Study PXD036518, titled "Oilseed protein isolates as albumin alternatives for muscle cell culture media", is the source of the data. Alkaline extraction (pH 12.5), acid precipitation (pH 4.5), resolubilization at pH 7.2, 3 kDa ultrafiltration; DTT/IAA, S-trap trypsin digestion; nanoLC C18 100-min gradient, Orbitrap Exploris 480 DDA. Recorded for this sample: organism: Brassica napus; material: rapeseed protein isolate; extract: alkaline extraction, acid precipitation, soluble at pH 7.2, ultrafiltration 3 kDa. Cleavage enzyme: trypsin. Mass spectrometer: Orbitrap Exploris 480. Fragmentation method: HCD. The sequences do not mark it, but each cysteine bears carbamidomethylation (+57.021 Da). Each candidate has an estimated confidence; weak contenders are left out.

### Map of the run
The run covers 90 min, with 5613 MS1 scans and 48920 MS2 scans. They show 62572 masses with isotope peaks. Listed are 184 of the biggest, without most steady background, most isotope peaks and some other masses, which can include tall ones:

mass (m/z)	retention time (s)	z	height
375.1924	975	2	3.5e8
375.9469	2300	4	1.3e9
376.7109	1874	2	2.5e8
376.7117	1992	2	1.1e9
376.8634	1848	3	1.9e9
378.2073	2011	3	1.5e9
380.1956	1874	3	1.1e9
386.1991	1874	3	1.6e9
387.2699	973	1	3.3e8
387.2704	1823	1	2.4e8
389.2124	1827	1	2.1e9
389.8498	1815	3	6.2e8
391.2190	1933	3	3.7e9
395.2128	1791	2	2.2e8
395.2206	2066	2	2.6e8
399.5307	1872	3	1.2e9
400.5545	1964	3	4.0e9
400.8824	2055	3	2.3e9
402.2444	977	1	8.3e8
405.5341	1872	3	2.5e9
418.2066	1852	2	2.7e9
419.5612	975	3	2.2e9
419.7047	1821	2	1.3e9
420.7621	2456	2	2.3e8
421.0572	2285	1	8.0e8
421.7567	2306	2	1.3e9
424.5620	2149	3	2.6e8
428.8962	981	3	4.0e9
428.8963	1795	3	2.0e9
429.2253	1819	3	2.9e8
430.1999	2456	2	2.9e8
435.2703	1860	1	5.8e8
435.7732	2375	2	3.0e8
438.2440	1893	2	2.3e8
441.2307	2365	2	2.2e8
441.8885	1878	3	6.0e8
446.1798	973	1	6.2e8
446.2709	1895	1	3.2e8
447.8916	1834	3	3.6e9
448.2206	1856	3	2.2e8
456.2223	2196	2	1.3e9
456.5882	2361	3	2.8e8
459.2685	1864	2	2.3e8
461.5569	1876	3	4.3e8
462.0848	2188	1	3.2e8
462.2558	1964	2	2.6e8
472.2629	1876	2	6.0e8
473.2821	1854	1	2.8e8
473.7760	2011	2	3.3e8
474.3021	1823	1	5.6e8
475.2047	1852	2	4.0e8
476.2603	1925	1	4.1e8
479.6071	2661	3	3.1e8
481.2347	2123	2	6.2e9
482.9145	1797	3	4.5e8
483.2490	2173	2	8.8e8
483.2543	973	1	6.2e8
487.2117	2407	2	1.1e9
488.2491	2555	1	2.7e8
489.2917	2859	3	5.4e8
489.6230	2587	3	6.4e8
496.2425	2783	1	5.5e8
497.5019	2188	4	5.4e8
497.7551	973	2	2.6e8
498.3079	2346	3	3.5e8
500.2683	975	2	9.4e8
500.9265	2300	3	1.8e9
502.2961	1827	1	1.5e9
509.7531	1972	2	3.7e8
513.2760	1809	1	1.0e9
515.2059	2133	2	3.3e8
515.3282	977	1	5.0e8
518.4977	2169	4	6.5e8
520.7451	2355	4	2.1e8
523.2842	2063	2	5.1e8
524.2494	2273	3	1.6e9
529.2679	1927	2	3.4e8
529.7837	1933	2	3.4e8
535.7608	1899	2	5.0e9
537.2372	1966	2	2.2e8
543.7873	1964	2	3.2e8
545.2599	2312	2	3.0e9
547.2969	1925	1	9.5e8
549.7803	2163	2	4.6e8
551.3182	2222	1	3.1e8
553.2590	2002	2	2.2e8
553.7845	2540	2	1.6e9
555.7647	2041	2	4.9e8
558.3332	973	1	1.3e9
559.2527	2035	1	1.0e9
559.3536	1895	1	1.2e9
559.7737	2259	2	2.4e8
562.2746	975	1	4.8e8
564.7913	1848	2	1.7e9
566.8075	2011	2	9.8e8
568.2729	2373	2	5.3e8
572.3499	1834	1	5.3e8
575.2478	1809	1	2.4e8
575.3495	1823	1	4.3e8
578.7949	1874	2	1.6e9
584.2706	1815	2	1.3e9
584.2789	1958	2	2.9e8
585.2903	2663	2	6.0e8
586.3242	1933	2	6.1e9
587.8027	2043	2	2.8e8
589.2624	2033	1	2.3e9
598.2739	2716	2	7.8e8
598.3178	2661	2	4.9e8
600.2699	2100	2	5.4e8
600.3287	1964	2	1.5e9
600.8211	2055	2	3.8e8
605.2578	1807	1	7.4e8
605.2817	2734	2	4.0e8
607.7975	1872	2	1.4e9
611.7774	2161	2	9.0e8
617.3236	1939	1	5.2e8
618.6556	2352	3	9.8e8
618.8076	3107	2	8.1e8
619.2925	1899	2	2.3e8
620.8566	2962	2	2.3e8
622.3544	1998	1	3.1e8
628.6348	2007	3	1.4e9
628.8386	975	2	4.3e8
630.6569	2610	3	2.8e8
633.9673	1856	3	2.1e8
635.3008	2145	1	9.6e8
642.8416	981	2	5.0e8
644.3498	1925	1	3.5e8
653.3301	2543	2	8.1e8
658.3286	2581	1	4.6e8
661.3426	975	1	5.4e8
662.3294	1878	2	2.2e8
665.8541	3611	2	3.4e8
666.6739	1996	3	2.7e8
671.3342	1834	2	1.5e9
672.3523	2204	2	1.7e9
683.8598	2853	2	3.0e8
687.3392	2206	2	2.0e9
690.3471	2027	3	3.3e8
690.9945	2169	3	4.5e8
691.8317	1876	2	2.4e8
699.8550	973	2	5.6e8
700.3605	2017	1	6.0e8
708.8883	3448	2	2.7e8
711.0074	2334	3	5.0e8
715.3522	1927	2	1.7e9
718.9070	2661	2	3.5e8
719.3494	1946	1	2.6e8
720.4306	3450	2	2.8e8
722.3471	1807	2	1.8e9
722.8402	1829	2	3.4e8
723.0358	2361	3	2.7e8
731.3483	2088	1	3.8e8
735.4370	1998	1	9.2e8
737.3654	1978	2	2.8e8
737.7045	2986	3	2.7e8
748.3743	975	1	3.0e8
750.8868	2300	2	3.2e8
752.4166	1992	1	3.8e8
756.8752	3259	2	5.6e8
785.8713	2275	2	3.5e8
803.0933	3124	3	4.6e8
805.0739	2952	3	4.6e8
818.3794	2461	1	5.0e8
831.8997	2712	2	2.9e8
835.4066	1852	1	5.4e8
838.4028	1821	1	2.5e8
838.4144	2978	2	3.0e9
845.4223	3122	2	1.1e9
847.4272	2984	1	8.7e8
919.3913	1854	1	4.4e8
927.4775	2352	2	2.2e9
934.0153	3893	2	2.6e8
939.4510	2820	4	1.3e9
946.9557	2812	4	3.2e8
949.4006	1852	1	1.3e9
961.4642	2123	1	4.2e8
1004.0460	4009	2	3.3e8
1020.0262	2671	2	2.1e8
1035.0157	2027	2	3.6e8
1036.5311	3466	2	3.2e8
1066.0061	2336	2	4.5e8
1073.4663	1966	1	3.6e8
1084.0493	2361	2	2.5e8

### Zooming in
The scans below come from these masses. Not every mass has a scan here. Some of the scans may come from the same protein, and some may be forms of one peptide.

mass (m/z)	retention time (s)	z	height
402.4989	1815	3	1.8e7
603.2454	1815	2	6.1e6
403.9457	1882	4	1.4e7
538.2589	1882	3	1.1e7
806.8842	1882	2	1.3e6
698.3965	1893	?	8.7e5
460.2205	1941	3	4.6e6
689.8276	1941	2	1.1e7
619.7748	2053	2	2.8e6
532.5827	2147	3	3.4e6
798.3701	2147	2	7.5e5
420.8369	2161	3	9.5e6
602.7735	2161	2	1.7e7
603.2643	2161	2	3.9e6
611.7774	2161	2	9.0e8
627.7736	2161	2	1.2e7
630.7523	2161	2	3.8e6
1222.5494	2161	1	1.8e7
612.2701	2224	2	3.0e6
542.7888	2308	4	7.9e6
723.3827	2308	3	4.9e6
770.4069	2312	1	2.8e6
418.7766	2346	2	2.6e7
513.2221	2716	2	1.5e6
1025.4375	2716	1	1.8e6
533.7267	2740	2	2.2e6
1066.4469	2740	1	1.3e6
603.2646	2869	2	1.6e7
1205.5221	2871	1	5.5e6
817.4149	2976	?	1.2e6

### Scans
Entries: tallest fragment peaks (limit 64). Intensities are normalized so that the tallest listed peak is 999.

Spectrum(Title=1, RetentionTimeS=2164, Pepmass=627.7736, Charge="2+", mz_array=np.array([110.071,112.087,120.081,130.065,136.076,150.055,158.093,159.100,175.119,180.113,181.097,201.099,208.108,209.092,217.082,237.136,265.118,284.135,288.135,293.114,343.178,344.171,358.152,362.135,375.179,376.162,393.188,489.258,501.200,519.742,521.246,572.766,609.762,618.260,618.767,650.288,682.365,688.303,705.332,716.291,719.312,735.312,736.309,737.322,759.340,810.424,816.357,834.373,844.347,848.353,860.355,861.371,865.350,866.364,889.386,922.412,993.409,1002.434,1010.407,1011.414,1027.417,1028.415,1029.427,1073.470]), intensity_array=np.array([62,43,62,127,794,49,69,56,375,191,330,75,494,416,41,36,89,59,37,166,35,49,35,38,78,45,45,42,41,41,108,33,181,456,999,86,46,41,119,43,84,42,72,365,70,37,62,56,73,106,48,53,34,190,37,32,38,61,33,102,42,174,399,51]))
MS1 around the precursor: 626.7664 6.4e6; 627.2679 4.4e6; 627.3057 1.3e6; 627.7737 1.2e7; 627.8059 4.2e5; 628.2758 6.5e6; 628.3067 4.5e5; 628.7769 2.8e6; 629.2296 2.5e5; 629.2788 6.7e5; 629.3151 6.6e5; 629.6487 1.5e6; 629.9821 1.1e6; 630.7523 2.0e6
Candidate: QPYESEQW[Dioxidation]R
Match confidence: 0.90
Source protein: Cruciferin CRU1 (CRU1, P33525)
Explained peaks: y1 +R 175.12, y2 +W[Dioxidation] 393.19, y3 +Q 521.25, y4 +E 650.29, y5 +S 737.32, y6 +E 866.36, y7 +Y 1029.43, y1-NH3 158.09, y2-H2O 375.18, y2-NH3 376.16, y5-H2O 719.31, y6-H2O 848.35, y7-H2O 1011.41, b2-H2O 208.11, b2-NH3 209.09, b4-NH3 501.20, b6-H2O 716.29, b7-H2O 844.35, prec-H2O(2+) 618.77, int. ES 217.08, int. YE-CO 265.12, int. YE 293.11, imm. R-NH3 112.09, imm. Y 136.08

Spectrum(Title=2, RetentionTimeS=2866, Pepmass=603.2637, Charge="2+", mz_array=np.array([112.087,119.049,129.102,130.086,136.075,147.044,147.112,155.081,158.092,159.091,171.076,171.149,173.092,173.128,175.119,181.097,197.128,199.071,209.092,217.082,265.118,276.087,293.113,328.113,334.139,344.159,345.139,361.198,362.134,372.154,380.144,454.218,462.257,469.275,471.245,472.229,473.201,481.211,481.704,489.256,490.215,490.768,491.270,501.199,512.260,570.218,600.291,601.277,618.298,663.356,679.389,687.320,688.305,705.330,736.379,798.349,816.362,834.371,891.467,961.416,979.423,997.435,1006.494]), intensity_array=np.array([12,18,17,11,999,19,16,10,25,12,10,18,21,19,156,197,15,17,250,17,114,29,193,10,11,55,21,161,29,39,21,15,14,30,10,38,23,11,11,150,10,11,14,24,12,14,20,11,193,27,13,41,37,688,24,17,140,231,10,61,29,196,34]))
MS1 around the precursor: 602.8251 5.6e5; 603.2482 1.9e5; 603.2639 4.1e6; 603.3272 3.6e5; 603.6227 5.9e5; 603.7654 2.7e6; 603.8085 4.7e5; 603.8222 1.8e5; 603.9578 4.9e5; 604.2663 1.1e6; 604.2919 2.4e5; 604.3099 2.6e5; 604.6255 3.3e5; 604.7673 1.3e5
Candidate: [Gln->pyro-Glu]-QPYESEQWR
Match confidence: 0.99
Source protein: Cruciferin CRU1 (CRU1, P33525)
Explained peaks: y1 +R 175.12, y2 +W 361.20, y3 +Q 489.26, y4 +E 618.30, y5 +S 705.33, y6 +E 834.37, y7 +Y 997.44, b2 +[Gln->pyro-Glu]-QP 209.09, b3 +Y 372.15, b4 +E 501.20, y1-NH3 158.09, y3-H2O 471.25, y3-NH3 472.23, y4-H2O 600.29, y4-NH3 601.28, y5-H2O 687.32, y5-NH3 688.31, y6-H2O 816.36, y7-H2O 979.42, y7-H2O(2+) 490.22, b5-H2O 570.22, a2 181.10, a3 344.16, a4 473.20, int. ES-H2O 199.07, int. ES 217.08, int. YE-CO 265.12, int. YE 293.11, int. SEQ 345.14, int. YES-H2O 362.13, int. YES 380.14, imm. R-NH3 112.09, imm. Y 136.08, imm. W 159.09

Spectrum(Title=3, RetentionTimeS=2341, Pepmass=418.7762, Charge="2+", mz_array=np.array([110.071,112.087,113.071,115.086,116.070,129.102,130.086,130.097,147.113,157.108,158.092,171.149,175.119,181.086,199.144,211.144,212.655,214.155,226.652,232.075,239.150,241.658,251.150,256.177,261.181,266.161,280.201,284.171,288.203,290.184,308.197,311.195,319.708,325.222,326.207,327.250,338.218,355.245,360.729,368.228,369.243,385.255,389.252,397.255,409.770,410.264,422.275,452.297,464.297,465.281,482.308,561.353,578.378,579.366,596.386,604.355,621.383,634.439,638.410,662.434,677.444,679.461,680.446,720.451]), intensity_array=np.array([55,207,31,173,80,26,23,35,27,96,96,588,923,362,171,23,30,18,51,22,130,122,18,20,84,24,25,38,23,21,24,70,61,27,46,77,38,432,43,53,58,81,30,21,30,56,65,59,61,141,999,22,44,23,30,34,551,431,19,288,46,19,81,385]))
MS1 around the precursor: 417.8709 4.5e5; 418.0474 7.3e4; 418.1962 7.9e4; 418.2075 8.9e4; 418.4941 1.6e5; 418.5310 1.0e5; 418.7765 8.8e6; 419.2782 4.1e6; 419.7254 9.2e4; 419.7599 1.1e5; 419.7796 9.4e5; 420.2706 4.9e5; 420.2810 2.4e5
Candidate: VVRPPLR
Match confidence: 0.99
Source protein: Cruciferin CRU1 (CRU1, P33525)
Explained peaks: y1 +R 175.12, y2 +L 288.20, y3 +P 385.26, y4 +P 482.31, y4(2+) 241.66, y5 +R 638.41, y5(2+) 319.71, y6(2+) +V 369.24, b2 +VV 199.14, b3 +R 355.25, b4 +P 452.30, b4(2+) 226.65, b6 +PL 662.43, y1-H2O 157.11, y1-NH3 158.09, y3-NH3 368.23, y4-H2O 464.30, y4-NH3 465.28, y5-NH3 621.38, y5-NH3(2+) 311.20, y6-NH3 720.45, y6-NH3(2+) 360.73, b3-NH3 338.22, a2 171.15, a3 327.25, a6 634.44, prec-H2O(2+) 409.77, prec-NH3(2+) 410.26, int. PL 211.14, int. VR 256.18, int. PPL 308.20, imm. R-NH3 112.09

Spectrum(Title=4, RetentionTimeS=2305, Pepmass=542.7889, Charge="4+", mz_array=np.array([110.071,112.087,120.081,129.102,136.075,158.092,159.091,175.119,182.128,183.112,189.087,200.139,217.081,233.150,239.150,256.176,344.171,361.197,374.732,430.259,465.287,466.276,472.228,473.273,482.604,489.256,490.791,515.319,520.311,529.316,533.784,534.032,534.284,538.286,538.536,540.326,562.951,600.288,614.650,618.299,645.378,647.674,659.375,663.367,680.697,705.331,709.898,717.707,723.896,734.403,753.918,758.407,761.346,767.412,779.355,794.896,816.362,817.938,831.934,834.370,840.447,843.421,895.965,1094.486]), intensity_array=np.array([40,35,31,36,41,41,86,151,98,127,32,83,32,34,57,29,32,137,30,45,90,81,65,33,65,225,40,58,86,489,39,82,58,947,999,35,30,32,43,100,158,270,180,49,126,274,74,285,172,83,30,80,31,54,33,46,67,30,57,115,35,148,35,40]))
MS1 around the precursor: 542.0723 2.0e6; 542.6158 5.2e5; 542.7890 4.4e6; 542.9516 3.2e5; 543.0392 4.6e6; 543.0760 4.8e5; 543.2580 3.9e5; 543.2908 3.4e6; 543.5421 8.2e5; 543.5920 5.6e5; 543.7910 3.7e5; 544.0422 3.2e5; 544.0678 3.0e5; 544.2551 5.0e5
Compared with scan 2, the neutral mass is about 962.61 Da heavier. The peaks in common include scan 2's y1, y2, y3, y4, y5 and y6.
Candidate: QVVRPPLRQPYESEQWR
Match confidence: 0.99
Source protein: Cruciferin CRU1 (CRU1, P33525)
Explained peaks: y1 +R 175.12, y2 +W 361.20, y3 +Q 489.26, y4 +E 618.30, y5 +S 705.33, y6 +E 834.37, y8 +PY 1094.49, y12(2+) 794.90, y13(2+) +P 843.42, y14(3+) +R 614.65, y15(3+) +V 647.67, y16(3+) +V 680.70, b14(2+) 840.45, y1-NH3 158.09, y2-NH3 344.17, y3-NH3 472.23, y4-H2O 600.29, y6-H2O 816.36, b4-H2O 465.29, b4-NH3 466.28, b4-H2O(2+) 233.15, b9-NH3(2+) 529.32, b11-NH3(2+) 659.38, b12-NH3(2+) 723.90, b13-NH3(2+) 767.41, b14-NH3(2+) 831.93, b15-NH3(2+) 895.97, a2 200.14, prec-H2O(4+) 538.29, prec-NH3(4+) 538.54, int. ES-CO 189.09, int. ES 217.08, int. VR 256.18, imm. R-NH3 112.09, imm. Y 136.08, imm. W 159.09

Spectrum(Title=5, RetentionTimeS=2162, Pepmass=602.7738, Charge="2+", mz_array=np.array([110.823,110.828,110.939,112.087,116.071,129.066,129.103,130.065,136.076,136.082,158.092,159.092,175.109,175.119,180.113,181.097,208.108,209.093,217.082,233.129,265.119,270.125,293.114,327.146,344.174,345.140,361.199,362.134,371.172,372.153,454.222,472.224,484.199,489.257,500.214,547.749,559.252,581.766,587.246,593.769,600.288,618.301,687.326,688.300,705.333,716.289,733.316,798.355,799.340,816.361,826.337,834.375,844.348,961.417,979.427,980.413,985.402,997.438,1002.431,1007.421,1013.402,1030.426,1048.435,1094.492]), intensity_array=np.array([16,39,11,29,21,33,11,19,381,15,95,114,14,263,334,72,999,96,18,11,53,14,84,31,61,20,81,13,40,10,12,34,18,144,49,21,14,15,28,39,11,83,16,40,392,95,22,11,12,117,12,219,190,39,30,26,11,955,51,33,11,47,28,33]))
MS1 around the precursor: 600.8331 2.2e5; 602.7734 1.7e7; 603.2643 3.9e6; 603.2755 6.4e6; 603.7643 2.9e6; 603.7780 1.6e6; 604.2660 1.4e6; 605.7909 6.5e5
Candidate: no confident match

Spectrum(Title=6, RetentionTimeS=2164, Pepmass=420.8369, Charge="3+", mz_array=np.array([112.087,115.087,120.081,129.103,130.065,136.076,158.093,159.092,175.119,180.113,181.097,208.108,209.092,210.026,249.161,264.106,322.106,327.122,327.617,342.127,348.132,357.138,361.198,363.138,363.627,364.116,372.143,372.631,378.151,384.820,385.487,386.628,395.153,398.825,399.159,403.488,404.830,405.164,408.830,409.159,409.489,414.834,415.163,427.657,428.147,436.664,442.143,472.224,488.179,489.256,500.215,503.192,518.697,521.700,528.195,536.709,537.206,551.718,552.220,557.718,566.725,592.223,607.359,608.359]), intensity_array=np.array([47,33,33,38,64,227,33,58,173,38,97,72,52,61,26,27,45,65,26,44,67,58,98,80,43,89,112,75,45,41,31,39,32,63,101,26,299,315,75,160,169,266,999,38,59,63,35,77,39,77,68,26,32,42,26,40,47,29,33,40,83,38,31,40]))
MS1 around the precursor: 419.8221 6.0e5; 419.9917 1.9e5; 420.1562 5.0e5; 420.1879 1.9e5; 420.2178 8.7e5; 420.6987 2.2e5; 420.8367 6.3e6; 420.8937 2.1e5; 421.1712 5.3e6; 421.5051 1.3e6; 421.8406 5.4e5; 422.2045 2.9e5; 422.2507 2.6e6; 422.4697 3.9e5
Against scan 2, the neutral mass is about 54.98 Da heavier. Shared peaks include that scan's y1, y2 and y3.
Candidate: QPYESEQWR with a calcium ion in place of two protons (+37.947 Da) (unlocalised)
Match confidence: 0.90
Source protein: Cruciferin CRU1 (CRU1, P33525)
Explained peaks: y1 +R 175.12, y2 +W 361.20, y3 +Q 489.26, y5(2+) +SE[Cation:Ca] 372.14, y6(2+) +E 436.66, y8(2+) +PY 566.73, y8(3+) 378.15, y1-NH3 158.09, y5-H2O(2+) 363.14, y5-NH3(2+) 363.63, y6-H2O(2+) 427.66, y6-NH3(2+) 428.15, y8-H2O(2+) 557.72, b2-H2O 208.11, b2-NH3 209.09, b4-H2O 500.22, prec-H2O(3+) 414.83, prec-NH3(3+) 415.16, imm. R-NH3 112.09, imm. Y 136.08, imm. W 159.09

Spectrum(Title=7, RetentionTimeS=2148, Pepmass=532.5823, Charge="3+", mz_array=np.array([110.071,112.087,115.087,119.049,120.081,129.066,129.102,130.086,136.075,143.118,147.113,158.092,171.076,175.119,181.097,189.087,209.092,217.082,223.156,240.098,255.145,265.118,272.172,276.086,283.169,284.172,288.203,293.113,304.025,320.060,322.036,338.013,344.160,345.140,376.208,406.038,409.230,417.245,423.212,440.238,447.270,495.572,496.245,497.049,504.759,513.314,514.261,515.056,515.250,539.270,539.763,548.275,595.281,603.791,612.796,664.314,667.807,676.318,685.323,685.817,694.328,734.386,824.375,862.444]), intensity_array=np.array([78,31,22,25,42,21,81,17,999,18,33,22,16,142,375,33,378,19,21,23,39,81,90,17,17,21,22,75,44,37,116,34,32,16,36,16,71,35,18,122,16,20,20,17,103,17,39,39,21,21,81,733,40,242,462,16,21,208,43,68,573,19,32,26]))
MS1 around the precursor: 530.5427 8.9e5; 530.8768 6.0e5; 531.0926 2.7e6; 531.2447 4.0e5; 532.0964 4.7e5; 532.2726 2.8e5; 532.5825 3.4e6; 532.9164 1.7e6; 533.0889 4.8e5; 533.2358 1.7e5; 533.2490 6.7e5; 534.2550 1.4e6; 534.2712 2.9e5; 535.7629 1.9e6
Candidate: [Gln->pyro-Glu]-QPYESEQWRHPR
Match confidence: 0.99
Source protein: Cruciferin CRU1 (CRU1, P33525)
Explained peaks: y1 +R 175.12, y2 +P 272.17, y3 +H 409.23, y4(2+) +R 283.17, y5(2+) +W 376.21, y6(2+) +Q 440.24, y7(2+) +E 504.76, y8(2+) +S 548.28, y9(2+) +E 612.80, y10(2+) +Y 694.33, y11(3+) +P 495.57, b2 +[Gln->pyro-Glu]-QP 209.09, y1-NH3 158.09, y2-NH3 255.15, y5-NH3 734.39, y6-NH3 862.44, y7-NH3(2+) 496.25, y8-H2O(2+) 539.27, y8-NH3(2+) 539.76, y9-H2O(2+) 603.79, y10-H2O(2+) 685.32, y10-NH3(2+) 685.82, a2 181.10, a3 344.16, int. ES-CO 189.09, int. ES 217.08, int. YE-CO 265.12, int. YE 293.11, int. SEQ 345.14, imm. H 110.07, imm. R-NH3 112.09, imm. Y 136.08

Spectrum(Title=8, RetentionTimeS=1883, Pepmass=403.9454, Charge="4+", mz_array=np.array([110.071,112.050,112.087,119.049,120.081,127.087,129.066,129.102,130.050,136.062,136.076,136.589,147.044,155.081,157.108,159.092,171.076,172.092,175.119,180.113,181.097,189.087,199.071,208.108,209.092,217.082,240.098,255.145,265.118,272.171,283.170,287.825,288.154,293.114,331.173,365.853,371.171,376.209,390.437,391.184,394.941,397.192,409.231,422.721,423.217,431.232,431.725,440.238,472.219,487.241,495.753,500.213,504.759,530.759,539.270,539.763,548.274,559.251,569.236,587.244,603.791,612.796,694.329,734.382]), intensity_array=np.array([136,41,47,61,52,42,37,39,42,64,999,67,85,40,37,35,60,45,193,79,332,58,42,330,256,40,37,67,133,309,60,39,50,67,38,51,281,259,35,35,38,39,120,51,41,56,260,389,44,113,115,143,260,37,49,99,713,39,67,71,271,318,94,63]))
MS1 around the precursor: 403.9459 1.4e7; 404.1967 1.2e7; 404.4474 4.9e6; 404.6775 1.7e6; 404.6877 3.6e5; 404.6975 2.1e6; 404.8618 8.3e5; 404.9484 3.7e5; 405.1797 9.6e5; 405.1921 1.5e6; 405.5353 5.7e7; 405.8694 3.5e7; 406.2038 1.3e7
Compared with scan 7, this peptide measures about 17.03 Da heavier. The peaks in common include scan 7's y3, y4(2+), y5(2+), y6(2+), y7(2+), y8(2+), y9(2+) and y10(2+).
Candidate: QPYESEQWRHPR
Match confidence: 0.99
Source protein: Cruciferin CRU1 (CRU1, P33525)
Explained peaks: y1 +R 175.12, y2 +P 272.17, y2(2+) 136.59, y3 +H 409.23, y4(2+) +R 283.17, y5(2+) +W 376.21, y6(2+) +Q 440.24, y7(2+) +E 504.76, y8(2+) +S 548.27, y8(3+) 365.85, y9(2+) +E 612.80, y10(2+) +Y 694.33, y1-H2O 157.11, y2-NH3 255.15, y5-NH3 734.38, y6-NH3(2+) 431.73, y7-H2O(2+) 495.75, y8-H2O(2+) 539.27, y8-NH3(2+) 539.76, y9-H2O(2+) 603.79, b2-H2O 208.11, b2-NH3 209.09, b3-H2O 371.17, b4-H2O 500.21, b5-H2O 587.24, int. ES-CO 189.09, int. ES-H2O 199.07, int. ES 217.08, int. YE-CO 265.12, int. YE 293.11, imm. H 110.07, imm. R-NH3 112.09, imm. Y 136.08, imm. W 159.09

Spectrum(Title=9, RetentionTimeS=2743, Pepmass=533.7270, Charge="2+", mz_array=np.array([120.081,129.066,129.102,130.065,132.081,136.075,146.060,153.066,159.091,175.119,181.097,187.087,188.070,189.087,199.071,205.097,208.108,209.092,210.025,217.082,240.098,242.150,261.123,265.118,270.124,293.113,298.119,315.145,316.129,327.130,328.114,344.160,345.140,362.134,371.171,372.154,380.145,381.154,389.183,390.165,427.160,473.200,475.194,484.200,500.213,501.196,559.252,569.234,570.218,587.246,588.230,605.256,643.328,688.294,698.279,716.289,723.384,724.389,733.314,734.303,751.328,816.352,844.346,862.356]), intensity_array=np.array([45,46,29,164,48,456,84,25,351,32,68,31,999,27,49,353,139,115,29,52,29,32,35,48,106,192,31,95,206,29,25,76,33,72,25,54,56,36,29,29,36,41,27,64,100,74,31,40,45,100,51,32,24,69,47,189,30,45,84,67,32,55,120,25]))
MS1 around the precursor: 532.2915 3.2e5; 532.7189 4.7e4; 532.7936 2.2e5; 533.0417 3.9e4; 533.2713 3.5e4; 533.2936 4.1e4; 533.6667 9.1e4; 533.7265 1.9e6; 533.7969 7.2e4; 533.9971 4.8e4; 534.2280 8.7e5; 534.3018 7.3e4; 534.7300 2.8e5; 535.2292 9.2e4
Candidate: QPYESEQW
Match confidence: 0.98
Source protein: Cruciferin CRU1 (CRU1, P33525)
Explained peaks: y1 +W 205.10, b3 +QPY 389.18, b5 +ES 605.26, b6 +E 734.30, b7 +Q 862.36, y1-H2O 187.09, y2-H2O 315.15, y2-NH3 316.13, b2-H2O 208.11, b2-NH3 209.09, b3-H2O 371.17, b3-NH3 372.15, b4-H2O 500.21, b4-NH3 501.20, b5-H2O 587.25, b5-NH3 588.23, b6-H2O 716.29, b7-H2O 844.35, int. ES-CO 189.09, int. ES-H2O 199.07, int. ES 217.08, int. PY 261.12, int. YE-CO 265.12, int. YE 293.11, int. SEQ-H2O 327.13, int. SEQ 345.14, int. YES-H2O 362.13, int. YES 380.15, int. PYE 390.17, imm. Y 136.08, imm. W 159.09

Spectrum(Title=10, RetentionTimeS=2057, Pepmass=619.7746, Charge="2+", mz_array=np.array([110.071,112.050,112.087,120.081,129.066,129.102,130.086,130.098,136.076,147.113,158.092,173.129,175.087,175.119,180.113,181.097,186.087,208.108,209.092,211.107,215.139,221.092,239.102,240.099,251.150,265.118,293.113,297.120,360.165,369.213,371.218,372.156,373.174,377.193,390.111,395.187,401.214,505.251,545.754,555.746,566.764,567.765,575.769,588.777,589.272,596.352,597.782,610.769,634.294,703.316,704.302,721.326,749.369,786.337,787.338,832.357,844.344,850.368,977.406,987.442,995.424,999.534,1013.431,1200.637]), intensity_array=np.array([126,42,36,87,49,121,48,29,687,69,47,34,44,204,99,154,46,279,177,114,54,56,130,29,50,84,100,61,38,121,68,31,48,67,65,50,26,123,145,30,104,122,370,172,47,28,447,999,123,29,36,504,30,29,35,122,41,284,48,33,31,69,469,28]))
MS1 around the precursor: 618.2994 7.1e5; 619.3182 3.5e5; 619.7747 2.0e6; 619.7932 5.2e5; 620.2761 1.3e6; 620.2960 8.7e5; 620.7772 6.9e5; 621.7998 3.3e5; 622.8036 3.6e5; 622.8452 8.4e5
Against scan 1, the neutral mass is about 16.00 Da lighter. The peaks in common include that scan's y1. Moved by the same mass: scan 1's y2 to 377.19, y3 to 505.25, y4 to 634.29, y5 to 721.33, y6 to 850.37.
Candidate: QPYESEQW[Oxidation]R
Match confidence: 0.90
Source protein: Cruciferin CRU1 (CRU1, P33525)
Explained peaks: y1 +R 175.12, y2 +W[Oxidation] 377.19, y3 +Q 505.25, y4 +E 634.29, y5 +S 721.33, y6 +E 850.37, y7 +Y 1013.43, y8(2+) +P 555.75, y1-NH3 158.09, y2-NH3 360.17, y5-H2O 703.32, y5-NH3 704.30, y6-H2O 832.36, y7-H2O 995.42, b2-H2O 208.11, b2-NH3 209.09, b3-NH3 372.16, b7-H2O 844.34, prec-H2O(2+) 610.77, int. YE-CO 265.12, int. YE 293.11, imm. R-NH3 112.09, imm. Y 136.08

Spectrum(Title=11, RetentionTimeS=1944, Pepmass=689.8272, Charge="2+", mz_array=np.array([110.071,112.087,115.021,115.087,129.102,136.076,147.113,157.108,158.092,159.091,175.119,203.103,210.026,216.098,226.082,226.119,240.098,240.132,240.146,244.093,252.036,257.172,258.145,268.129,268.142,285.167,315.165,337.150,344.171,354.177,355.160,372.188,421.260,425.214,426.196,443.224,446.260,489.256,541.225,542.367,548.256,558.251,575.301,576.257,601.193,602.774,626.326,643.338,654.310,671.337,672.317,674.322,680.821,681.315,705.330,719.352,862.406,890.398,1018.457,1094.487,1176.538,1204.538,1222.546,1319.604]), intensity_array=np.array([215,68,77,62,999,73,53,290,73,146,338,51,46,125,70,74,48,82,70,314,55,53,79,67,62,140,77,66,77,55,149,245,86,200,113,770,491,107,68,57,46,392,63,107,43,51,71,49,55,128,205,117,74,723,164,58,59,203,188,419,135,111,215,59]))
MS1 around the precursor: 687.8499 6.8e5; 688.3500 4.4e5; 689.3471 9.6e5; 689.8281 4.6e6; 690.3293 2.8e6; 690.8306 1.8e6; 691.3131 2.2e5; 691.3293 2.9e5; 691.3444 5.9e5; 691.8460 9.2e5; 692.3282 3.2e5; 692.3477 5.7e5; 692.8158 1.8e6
Against scan 4, the neutral mass is about 789.49 Da lighter. The peaks in common include scan 4's y1, y3, y5 and y8.
Candidate: RQPYESEQWR
Match confidence: 0.99
Source protein: Cruciferin CRU1 (CRU1, P33525)
Explained peaks: y1 +R 175.12, y3 +QW 489.26, y5 +SE 705.33, y8 +PYE 1094.49, y9 +Q 1222.55, b2 +RQ 285.17, b5 +PYE 674.32, b7 +SE 890.40, b8 +Q 1018.46, b9 +W 1204.54, b9(2+) 602.77, y1-H2O 157.11, y1-NH3 158.09, y2-NH3 344.17, b2-NH3 268.14, a2 257.17, a7 862.41, a9 1176.54, prec-H2O(2+) 680.82, prec-NH3(2+) 681.32, imm. R-NH3 112.09, imm. Y 136.08, imm. W 159.09

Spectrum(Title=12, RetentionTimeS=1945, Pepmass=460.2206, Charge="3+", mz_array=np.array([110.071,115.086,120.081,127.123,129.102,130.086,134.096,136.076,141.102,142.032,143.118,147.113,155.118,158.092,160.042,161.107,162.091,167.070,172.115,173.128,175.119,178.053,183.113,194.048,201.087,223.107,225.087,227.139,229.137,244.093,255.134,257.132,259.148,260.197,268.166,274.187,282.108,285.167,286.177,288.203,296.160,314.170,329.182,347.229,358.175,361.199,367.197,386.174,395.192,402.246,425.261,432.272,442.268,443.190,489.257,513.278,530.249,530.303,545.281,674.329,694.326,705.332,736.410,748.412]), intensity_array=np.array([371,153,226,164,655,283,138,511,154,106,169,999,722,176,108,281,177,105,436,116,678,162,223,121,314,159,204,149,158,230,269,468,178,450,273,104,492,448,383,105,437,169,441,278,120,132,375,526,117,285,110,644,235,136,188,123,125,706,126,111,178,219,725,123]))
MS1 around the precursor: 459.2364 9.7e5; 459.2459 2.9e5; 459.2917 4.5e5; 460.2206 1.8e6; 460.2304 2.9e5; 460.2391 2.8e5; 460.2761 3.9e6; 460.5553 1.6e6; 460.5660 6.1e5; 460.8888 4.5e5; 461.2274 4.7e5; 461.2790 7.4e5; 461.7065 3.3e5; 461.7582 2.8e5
Same neutral mass as scan 11, at another charge and at about the same time. Recurring here: scan 11's b2, b5, y1, y3 and y5.
Candidate: RQPYESEQWR
Match confidence: 0.90
Source protein: Cruciferin CRU1 (CRU1, P33525)
Explained peaks: y1 +R 175.12, y2 +W 361.20, y3 +Q 489.26, y5 +SE 705.33, b2 +RQ 285.17, b4 +PY 545.28, b5 +E 674.33, y1-NH3 158.09, imm. Y 136.08

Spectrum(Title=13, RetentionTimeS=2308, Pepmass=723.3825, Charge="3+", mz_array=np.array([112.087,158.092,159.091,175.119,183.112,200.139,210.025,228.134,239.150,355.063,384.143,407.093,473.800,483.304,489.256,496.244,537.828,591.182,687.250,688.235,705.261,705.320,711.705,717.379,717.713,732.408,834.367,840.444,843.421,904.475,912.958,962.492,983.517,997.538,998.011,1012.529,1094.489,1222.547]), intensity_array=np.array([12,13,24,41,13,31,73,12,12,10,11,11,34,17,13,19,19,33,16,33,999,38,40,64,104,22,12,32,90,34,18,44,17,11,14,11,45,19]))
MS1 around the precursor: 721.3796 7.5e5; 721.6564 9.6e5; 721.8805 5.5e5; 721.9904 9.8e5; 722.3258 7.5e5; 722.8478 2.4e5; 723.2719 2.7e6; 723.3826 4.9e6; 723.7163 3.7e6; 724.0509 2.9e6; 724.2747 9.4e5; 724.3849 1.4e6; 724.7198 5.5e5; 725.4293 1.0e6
The same neutral mass as scan 4, at another charge and at about the same time. The peaks in common include that scan's b14(2+), y1, y3, y6, y8 and y13(2+).
Candidate: QVVRPPLRQPYESEQWR
Match confidence: 0.99
Source protein: Cruciferin CRU1 (CRU1, P33525)
Explained peaks: y1 +R 175.12, y3 +QW 489.26, y6 +ESE 834.37, y8 +PY 1094.49, y9 +Q 1222.55, y13(2+) 843.42, b2 +QV 228.13, b4 +VR 483.30, b8(2+) 473.80, b9(2+) +Q 537.83, b12(2+) +PYE 732.41, b14(2+) +SE 840.44, b15(2+) +Q 904.48, y1-NH3 158.09, y14-NH3(2+) 912.96, y15-NH3(2+) 962.49, a2 200.14, prec-H2O(3+) 717.38, prec-NH3(3+) 717.71, imm. R-NH3 112.09, imm. W 159.09

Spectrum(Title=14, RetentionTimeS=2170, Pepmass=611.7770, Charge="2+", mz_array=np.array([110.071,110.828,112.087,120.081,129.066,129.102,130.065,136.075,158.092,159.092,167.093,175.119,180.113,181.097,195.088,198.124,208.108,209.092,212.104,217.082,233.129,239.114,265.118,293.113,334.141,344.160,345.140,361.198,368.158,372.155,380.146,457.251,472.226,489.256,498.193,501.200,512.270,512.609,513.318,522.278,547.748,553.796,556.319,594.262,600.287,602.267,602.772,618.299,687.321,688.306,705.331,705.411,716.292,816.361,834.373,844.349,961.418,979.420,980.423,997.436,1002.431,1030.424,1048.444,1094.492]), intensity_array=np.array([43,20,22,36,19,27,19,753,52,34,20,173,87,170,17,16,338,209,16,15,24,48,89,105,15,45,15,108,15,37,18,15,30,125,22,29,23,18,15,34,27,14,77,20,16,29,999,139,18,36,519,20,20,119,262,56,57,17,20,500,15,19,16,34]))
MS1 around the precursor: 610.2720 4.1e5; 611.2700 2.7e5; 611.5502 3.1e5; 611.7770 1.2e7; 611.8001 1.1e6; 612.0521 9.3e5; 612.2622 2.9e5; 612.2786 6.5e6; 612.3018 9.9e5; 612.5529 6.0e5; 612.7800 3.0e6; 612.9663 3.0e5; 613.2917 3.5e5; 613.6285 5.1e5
Against scan 10, this peptide measures about 16.00 Da lighter. The peaks in common include scan 10's y1. Shifted by that mass: that scan's y2 to 361.20, y3 to 489.26, y4 to 618.30, y5 to 705.33, y6 to 834.37.
Candidate: QPYESEQWR
Match confidence: 0.99
Source protein: Cruciferin CRU1 (CRU1, P33525)
Explained peaks: y1 +R 175.12, y2 +W 361.20, y3 +Q 489.26, y4 +E 618.30, y5 +S 705.33, y6 +E 834.37, y7 +Y 997.44, y8 +P 1094.49, y8(2+) 547.75, b8 1048.44, y1-NH3 158.09, y3-NH3 472.23, y4-H2O 600.29, y5-H2O 687.32, y5-NH3 688.31, y5-H2O(2+) 344.16, y6-H2O 816.36, y7-H2O 979.42, b2-H2O 208.11, b2-NH3 209.09, b3-NH3 372.16, b4-NH3 501.20, b6-H2O 716.29, b7-H2O 844.35, b8-H2O 1030.42, a2 198.12, prec-H2O(2+) 602.77, int. ES 217.08, int. YE-CO 265.12, int. YE 293.11, int. SEQ 345.14, int. YES 380.15, imm. R-NH3 112.09, imm. Y 136.08, imm. W 159.09, y7-H2O iso1 980.42

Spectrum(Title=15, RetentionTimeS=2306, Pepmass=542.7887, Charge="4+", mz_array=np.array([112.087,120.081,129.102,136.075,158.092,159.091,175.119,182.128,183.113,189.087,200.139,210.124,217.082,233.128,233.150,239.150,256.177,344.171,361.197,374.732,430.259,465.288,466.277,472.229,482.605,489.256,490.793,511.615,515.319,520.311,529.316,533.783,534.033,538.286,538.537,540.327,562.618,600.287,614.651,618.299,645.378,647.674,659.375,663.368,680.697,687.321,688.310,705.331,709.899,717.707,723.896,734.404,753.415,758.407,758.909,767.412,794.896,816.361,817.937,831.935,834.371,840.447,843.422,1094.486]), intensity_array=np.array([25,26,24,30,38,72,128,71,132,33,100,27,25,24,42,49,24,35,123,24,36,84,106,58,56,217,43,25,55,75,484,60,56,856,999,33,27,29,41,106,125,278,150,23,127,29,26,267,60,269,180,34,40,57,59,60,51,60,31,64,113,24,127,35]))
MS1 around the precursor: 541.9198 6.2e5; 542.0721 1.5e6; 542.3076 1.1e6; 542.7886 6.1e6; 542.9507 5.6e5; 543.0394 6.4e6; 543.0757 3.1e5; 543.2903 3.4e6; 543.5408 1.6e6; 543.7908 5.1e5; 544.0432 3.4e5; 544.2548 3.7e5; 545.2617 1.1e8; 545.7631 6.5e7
The same neutral mass as scan 13, in a different charge state and at about the same time. The peaks in common include scan 13's b14(2+), y1, y3, y6, y8 and y13(2+).
Candidate: QVVRPPLRQPYESEQWR
Match confidence: 0.99
Source protein: Cruciferin CRU1 (CRU1, P33525)
Explained peaks: y1 +R 175.12, y2 +W 361.20, y3 +Q 489.26, y4 +E 618.30, y5 +S 705.33, y6 +E 834.37, y8 +PY 1094.49, y12(2+) 794.90, y13(2+) +P 843.42, y13(3+) 562.62, y14(3+) +R 614.65, y15(3+) +V 647.67, y16(3+) +V 680.70, b14(2+) 840.45, y1-NH3 158.09, y2-NH3 344.17, y3-NH3 472.23, y4-H2O 600.29, y5-H2O 687.32, y5-NH3 688.31, y6-H2O 816.36, b2-H2O 210.12, b4-H2O 465.29, b4-NH3 466.28, b4-H2O(2+) 233.15, b9-NH3(2+) 529.32, b11-NH3(2+) 659.38, b12-NH3(2+) 723.90, b13-NH3(2+) 767.41, b14-NH3(2+) 831.94, a2 200.14, prec-H2O(4+) 538.29, prec-NH3(4+) 538.54, int. ES-CO 189.09, int. ES 217.08, int. VR 256.18, imm. R-NH3 112.09, imm. Y 136.08, imm. W 159.09

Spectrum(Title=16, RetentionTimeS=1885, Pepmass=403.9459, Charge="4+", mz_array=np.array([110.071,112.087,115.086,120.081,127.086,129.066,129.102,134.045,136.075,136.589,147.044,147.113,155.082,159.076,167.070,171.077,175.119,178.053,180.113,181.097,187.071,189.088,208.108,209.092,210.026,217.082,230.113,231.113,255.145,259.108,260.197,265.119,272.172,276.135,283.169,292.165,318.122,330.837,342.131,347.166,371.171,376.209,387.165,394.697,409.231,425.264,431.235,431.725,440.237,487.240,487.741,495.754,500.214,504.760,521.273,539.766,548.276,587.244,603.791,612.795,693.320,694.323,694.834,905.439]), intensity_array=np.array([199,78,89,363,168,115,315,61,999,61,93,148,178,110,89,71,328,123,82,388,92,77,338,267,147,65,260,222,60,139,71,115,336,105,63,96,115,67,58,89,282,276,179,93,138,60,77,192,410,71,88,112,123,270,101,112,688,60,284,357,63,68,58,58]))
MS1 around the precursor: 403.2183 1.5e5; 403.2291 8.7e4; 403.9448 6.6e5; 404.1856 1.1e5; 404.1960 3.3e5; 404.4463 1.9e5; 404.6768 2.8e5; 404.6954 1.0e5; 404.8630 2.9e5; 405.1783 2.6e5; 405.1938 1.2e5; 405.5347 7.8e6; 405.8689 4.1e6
Same precursor as scan 8 and at about the same time. Shared peaks include scan 8's y3, y4(2+), y5(2+), y6(2+), y7(2+), y8(2+), y9(2+) and y10(2+).
Candidate: QPYESEQWRHPR
Match confidence: 0.99
Source protein: Cruciferin CRU1 (CRU1, P33525)
Explained peaks: y1 +R 175.12, y2 +P 272.17, y2(2+) 136.59, y3 +H 409.23, y4(2+) +R 283.17, y5(2+) +W 376.21, y6(2+) +Q 440.24, y7(2+) +E 504.76, y8(2+) +S 548.28, y9(2+) +E 612.80, y10(2+) +Y 694.32, y2-NH3 255.15, y6-NH3(2+) 431.73, y7-H2O(2+) 495.75, y8-NH3(2+) 539.77, y9-H2O(2+) 603.79, b2-H2O 208.11, b2-NH3 209.09, b3-H2O 371.17, b4-H2O 500.21, b5-H2O 587.24, int. ES-CO 189.09, int. ES 217.08, imm. H 110.07, imm. R-NH3 112.09, imm. Y 136.08

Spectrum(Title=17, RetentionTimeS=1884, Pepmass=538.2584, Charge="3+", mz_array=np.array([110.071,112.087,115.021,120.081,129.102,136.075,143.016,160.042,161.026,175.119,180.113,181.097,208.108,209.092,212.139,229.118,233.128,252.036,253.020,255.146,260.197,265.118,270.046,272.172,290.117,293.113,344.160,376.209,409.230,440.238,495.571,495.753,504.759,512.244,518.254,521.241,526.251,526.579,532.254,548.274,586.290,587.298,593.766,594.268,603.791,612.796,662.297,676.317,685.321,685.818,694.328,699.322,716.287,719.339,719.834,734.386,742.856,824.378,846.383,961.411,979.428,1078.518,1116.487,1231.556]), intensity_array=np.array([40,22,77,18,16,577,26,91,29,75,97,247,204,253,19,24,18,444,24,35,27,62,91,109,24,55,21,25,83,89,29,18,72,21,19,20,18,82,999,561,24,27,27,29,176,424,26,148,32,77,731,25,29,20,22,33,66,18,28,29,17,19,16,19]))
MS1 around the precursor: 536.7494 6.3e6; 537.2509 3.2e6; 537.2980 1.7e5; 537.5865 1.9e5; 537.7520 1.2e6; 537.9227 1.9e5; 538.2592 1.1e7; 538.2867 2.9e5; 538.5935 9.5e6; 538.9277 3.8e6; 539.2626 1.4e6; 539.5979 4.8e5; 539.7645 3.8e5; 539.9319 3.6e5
Same neutral mass as scan 8, at another charge and at about the same time. Shared peaks include scan 8's y2, y3, y5(2+), y6(2+), y7(2+), y8(2+), y9(2+) and y10(2+).
Candidate: QPYESEQWRHPR
Match confidence: 0.99
Source protein: Cruciferin CRU1 (CRU1, P33525)
Explained peaks: y1 +R 175.12, y2 +P 272.17, y3 +H 409.23, y5(2+) +WR 376.21, y6(2+) +Q 440.24, y7(2+) +E 504.76, y8(2+) +S 548.27, y9(2+) +E 612.80, y10(2+) +Y 694.33, y11(2+) +P 742.86, y11(3+) 495.57, b11(2+) 719.83, y2-NH3 255.15, y5-NH3 734.39, y7-H2O(2+) 495.75, y8-NH3 1078.52, y9-H2O(2+) 603.79, y10-H2O(2+) 685.32, y10-NH3(2+) 685.82, b2-H2O 208.11, b2-NH3 209.09, b6-H2O 716.29, b9-H2O(2+) 593.77, b10-H2O(2+) 662.30, prec-H2O(3+) 532.25, int. YE-CO 265.12, int. YE 293.11, imm. H 110.07, imm. R-NH3 112.09, imm. Y 136.08, b9-H2O(2+) iso1 594.27

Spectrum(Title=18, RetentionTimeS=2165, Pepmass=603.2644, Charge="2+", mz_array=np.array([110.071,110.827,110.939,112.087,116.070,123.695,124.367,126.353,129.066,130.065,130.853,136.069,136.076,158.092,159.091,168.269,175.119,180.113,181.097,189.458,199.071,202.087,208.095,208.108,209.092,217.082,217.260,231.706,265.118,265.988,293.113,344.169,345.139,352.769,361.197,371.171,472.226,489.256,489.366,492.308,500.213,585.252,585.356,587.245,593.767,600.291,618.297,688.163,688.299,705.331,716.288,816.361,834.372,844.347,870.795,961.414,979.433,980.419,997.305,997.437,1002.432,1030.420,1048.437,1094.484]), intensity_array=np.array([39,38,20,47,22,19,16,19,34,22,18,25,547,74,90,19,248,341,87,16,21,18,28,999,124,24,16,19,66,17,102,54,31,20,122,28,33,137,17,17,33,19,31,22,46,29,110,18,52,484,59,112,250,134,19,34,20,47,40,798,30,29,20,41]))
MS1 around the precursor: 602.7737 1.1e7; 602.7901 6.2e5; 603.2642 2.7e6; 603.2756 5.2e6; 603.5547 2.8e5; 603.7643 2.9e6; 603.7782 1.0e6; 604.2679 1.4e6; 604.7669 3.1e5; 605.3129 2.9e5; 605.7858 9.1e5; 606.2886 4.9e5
The same precursor as scan 2, but 12 min earlier. Shared peaks include that scan's b2, y1, y2, y3, y4, y5, y6 and y7.
Candidate: [Gln->pyro-Glu]-QPYESEQWR
Match confidence: 0.99
Source protein: Cruciferin CRU1 (CRU1, P33525)
Explained peaks: y1 +R 175.12, y2 +W 361.20, y3 +Q 489.26, y4 +E 618.30, y5 +S 705.33, y6 +E 834.37, y7 +Y 997.44, y8 +P 1094.48, b2 +[Gln->pyro-Glu]-QP 209.09, y1-NH3 158.09, y2-NH3 344.17, y3-NH3 472.23, y4-H2O 600.29, y5-NH3 688.30, y6-H2O 816.36, y7-H2O 979.43, a2 181.10, int. ES-H2O 199.07, int. ES 217.08, int. YE-CO 265.12, int. YE 293.11, int. SEQ 345.14, imm. R-NH3 112.09, imm. Y 136.08, imm. W 159.09

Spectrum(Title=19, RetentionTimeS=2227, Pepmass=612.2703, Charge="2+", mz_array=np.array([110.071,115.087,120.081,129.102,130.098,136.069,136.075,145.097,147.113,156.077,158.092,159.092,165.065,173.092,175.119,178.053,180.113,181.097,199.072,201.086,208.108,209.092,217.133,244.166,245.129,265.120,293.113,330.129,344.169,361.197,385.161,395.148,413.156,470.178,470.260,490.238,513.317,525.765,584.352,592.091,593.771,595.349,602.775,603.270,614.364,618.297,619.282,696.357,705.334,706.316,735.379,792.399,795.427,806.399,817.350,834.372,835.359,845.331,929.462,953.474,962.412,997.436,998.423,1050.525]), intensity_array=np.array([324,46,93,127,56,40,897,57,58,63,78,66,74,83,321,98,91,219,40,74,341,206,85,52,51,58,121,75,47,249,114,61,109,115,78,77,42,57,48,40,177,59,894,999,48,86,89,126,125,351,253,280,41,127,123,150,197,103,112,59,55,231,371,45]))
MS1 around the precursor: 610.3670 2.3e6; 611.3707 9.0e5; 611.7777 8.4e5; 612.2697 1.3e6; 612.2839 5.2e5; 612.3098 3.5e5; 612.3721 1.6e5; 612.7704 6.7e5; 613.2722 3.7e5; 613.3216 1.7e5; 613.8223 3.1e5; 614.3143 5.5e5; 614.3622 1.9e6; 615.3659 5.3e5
Relative to scan 14, this peptide measures about 0.99 Da heavier. The peaks in common include scan 14's y1 and y2. Shifted by that mass: that scan's y3 to 490.24, y4 to 619.28, y5 to 706.32, y6 to 835.36, y7 to 998.42.
Candidate: QPYESEQ[Deamidated]WR
Match confidence: 0.99
Source protein: Cruciferin CRU1 (CRU1, P33525)
Explained peaks: y1 +R 175.12, y2 +W 361.20, y3 +Q[Deamidated] 490.24, y4 +E 619.28, y5 +S 706.32, y6 +E 835.36, y7 +Y 998.42, y1-NH3 158.09, y2-NH3 344.17, y6-H2O 817.35, b2-H2O 208.11, b2-NH3 209.09, b7-H2O 845.33, prec-H2O(2+) 603.27, int. YE-CO 265.12, int. YE 293.11, imm. Y 136.08, imm. W 159.09

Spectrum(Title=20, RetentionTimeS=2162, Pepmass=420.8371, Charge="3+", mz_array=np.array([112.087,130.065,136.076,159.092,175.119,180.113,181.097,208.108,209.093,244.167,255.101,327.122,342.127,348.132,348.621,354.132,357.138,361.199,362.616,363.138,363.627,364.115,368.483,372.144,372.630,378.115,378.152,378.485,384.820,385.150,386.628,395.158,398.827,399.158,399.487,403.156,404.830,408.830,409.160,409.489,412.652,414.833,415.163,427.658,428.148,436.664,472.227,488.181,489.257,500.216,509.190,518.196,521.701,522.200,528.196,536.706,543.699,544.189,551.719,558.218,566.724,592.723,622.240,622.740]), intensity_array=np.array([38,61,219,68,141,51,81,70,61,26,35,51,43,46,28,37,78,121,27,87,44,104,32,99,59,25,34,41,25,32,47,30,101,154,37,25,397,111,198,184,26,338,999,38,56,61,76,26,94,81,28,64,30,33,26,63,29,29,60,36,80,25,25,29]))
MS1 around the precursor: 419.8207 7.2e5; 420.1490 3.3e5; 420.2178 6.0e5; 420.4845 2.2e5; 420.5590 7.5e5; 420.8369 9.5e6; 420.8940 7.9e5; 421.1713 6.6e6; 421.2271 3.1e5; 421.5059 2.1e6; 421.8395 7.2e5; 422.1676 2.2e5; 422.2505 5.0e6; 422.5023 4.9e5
Same precursor as scan 6 and at about the same time. A modification may sit on another residue here, which would move the fragments between the two sites. Recurring here: that scan's y1, y2, y3, y6(2+), y8(2+) and y8(3+).
Candidate: QPYESEQWR + a calcium ion in place of two protons (+37.947 Da) (site open)
Match confidence: 0.90
Source protein: Cruciferin CRU1 (CRU1, P33525)
Explained peaks: y1 +R 175.12, y2 +W 361.20, y3 +Q 489.26, y6(2+) +E[Cation:Ca]SE 436.66, y7(2+) +Y 518.20, y8(2+) +P 566.72, y8(3+) 378.15, y3-NH3 472.23, y6-H2O(2+) 427.66, y6-NH3(2+) 428.15, y7-H2O(2+) 509.19, b2-H2O 208.11, b2-NH3 209.09, prec-H2O(3+) 414.83, prec-NH3(3+) 415.16, imm. R-NH3 112.09, imm. Y 136.08, imm. W 159.09, y8(3+) iso1 378.49

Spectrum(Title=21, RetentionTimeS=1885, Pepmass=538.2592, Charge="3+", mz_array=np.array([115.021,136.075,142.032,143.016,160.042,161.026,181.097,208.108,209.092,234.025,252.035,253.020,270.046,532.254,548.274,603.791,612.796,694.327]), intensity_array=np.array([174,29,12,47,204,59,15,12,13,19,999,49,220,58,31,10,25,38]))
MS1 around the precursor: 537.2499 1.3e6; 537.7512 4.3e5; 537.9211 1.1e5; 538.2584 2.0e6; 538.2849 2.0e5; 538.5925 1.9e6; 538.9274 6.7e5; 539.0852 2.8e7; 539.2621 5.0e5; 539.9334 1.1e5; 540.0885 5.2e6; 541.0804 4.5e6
Same neutral mass as scan 16, in a different charge state and at about the same time. Shared peaks include that scan's y8(2+), y9(2+) and y10(2+).
Candidate: QPYESEQWRHPR
Match confidence: 0.90
Source protein: Cruciferin CRU1 (CRU1, P33525)
Explained peaks: y8(2+) 548.27, y9(2+) +E 612.80, y10(2+) +Y 694.33, y9-H2O(2+) 603.79, b2-H2O 208.11, b2-NH3 209.09, prec-H2O(3+) 532.25, imm. Y 136.08

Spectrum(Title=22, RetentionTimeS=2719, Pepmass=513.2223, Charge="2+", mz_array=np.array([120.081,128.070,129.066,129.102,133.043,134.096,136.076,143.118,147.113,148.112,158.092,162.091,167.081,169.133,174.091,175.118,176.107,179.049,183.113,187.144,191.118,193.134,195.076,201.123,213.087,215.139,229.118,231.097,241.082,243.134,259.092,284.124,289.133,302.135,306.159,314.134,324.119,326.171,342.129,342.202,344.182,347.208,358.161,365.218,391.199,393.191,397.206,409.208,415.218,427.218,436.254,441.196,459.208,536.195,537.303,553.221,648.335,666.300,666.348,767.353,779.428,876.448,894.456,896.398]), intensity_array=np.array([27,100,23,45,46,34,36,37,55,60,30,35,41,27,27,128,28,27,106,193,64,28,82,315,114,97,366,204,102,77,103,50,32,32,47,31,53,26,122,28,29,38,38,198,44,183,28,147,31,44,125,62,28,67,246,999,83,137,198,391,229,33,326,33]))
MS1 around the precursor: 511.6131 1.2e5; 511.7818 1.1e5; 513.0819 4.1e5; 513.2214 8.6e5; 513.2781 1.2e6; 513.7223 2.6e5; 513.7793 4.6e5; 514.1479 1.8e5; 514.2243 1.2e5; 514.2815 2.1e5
Candidate: EETICSMR
Match confidence: 0.99
Source protein: Cruciferin CRU1 (CRU1, P33525)
Explained peaks: y1 +R 175.12, y2 +M 306.16, y3 +S 393.19, y4 +C 553.22, y5 +I 666.30, y6 +T 767.35, y7 +E 896.40, b2 +EE 259.09, y1-NH3 158.09, y2-NH3 289.13, y4-NH3 536.20, b2-H2O 241.08, b3-H2O 342.13, a2 231.10, int. ETI-H2O 326.17, int. ETI 344.18, imm. C(cam) 133.04

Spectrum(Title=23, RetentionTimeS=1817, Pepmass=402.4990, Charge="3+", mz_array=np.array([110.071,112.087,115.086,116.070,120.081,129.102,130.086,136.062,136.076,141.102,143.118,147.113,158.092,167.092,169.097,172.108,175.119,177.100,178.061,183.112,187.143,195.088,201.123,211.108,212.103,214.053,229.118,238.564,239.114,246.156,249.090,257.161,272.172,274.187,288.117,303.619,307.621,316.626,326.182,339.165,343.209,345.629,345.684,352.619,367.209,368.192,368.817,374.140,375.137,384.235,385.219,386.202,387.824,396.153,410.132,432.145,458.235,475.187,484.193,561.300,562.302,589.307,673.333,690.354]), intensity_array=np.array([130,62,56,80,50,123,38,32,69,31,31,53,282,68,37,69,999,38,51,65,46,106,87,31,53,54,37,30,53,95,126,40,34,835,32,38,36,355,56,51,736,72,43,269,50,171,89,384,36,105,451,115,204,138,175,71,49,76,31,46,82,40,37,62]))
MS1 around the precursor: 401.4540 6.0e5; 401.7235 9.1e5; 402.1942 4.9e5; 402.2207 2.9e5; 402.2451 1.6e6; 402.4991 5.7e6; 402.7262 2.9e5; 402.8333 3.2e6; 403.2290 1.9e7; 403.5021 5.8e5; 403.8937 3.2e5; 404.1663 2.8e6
Candidate: THENIDDPAR with a calcium ion in place of two protons (+37.947 Da) (unlocalised)
Match confidence: 0.90
Source protein: Cruciferin CRU1 (CRU1, P33525)
Explained peaks: y1 +R 175.12, y2 +A 246.16, y3 +P 343.21, y3(2+) 172.11, y4 +D 458.24, y8(2+) 484.19, y9(3+) +H 368.82, b2 +TH 239.11, b7(2+) 432.15, y1-NH3 158.09, y3-NH3 326.18, y8-H2O(2+) 475.19, imm. H 110.07, imm. R-NH3 112.09

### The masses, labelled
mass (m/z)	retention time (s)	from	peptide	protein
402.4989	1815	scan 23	THENIDDPAR, carrying a calcium ion in place of two protons (+37.947 Da) at an undetermined site	CRU1
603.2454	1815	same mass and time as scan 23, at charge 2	THENIDDPAR with a calcium ion in place of two protons (+37.947 Da) (unlocalised)	CRU1
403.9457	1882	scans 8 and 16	QPYESEQWRHPR	CRU1
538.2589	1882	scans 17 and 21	QPYESEQWRHPR	CRU1
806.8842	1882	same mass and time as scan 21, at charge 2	QPYESEQWRHPR	CRU1
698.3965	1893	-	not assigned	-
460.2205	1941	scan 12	RQPYESEQWR	CRU1
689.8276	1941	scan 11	RQPYESEQWR	CRU1
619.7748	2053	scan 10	QPYESEQW[Oxidation]R	CRU1
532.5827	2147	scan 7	[Gln->pyro-Glu]-QPYESEQWRHPR	CRU1
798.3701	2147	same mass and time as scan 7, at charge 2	[Gln->pyro-Glu]-QPYESEQWRHPR	CRU1
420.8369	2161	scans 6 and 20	QPYESEQWR and a calcium ion in place of two protons (+37.947 Da), position not fixed by the fragments	CRU1
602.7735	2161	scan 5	not assigned	-
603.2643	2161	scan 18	[Gln->pyro-Glu]-QPYESEQWR	CRU1
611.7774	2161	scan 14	QPYESEQWR	CRU1
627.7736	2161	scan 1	QPYESEQW[Dioxidation]R	CRU1
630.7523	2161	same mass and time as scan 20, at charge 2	QPYESEQWR and a calcium ion in place of two protons (+37.947 Da), position not fixed by the fragments	CRU1
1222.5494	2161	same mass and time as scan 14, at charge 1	QPYESEQWR	CRU1
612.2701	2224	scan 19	QPYESEQ[Deamidated]WR	CRU1
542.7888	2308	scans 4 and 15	QVVRPPLRQPYESEQWR	CRU1
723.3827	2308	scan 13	QVVRPPLRQPYESEQWR	CRU1
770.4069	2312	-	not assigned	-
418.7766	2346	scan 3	VVRPPLR	CRU1
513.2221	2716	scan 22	EETICSMR	CRU1
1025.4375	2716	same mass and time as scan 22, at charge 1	EETICSMR	CRU1
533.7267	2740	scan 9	QPYESEQW	CRU1
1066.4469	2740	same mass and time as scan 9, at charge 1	QPYESEQW	CRU1
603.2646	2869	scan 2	[Gln->pyro-Glu]-QPYESEQWR	CRU1
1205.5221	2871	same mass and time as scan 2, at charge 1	[Gln->pyro-Glu]-QPYESEQWR	CRU1
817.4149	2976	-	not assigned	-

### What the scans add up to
- Scans 1, 2, 3, 4, 6, 7, 8, 9, 10, 11, 12, 13, 14, 15, 16, 17, 18, 19, 20, 21, 22 and 23: 8 peptides of Cruciferin CRU1 (CRU1, P33525). These scans cover residues 291-310 and 322-339 of its 509 residues.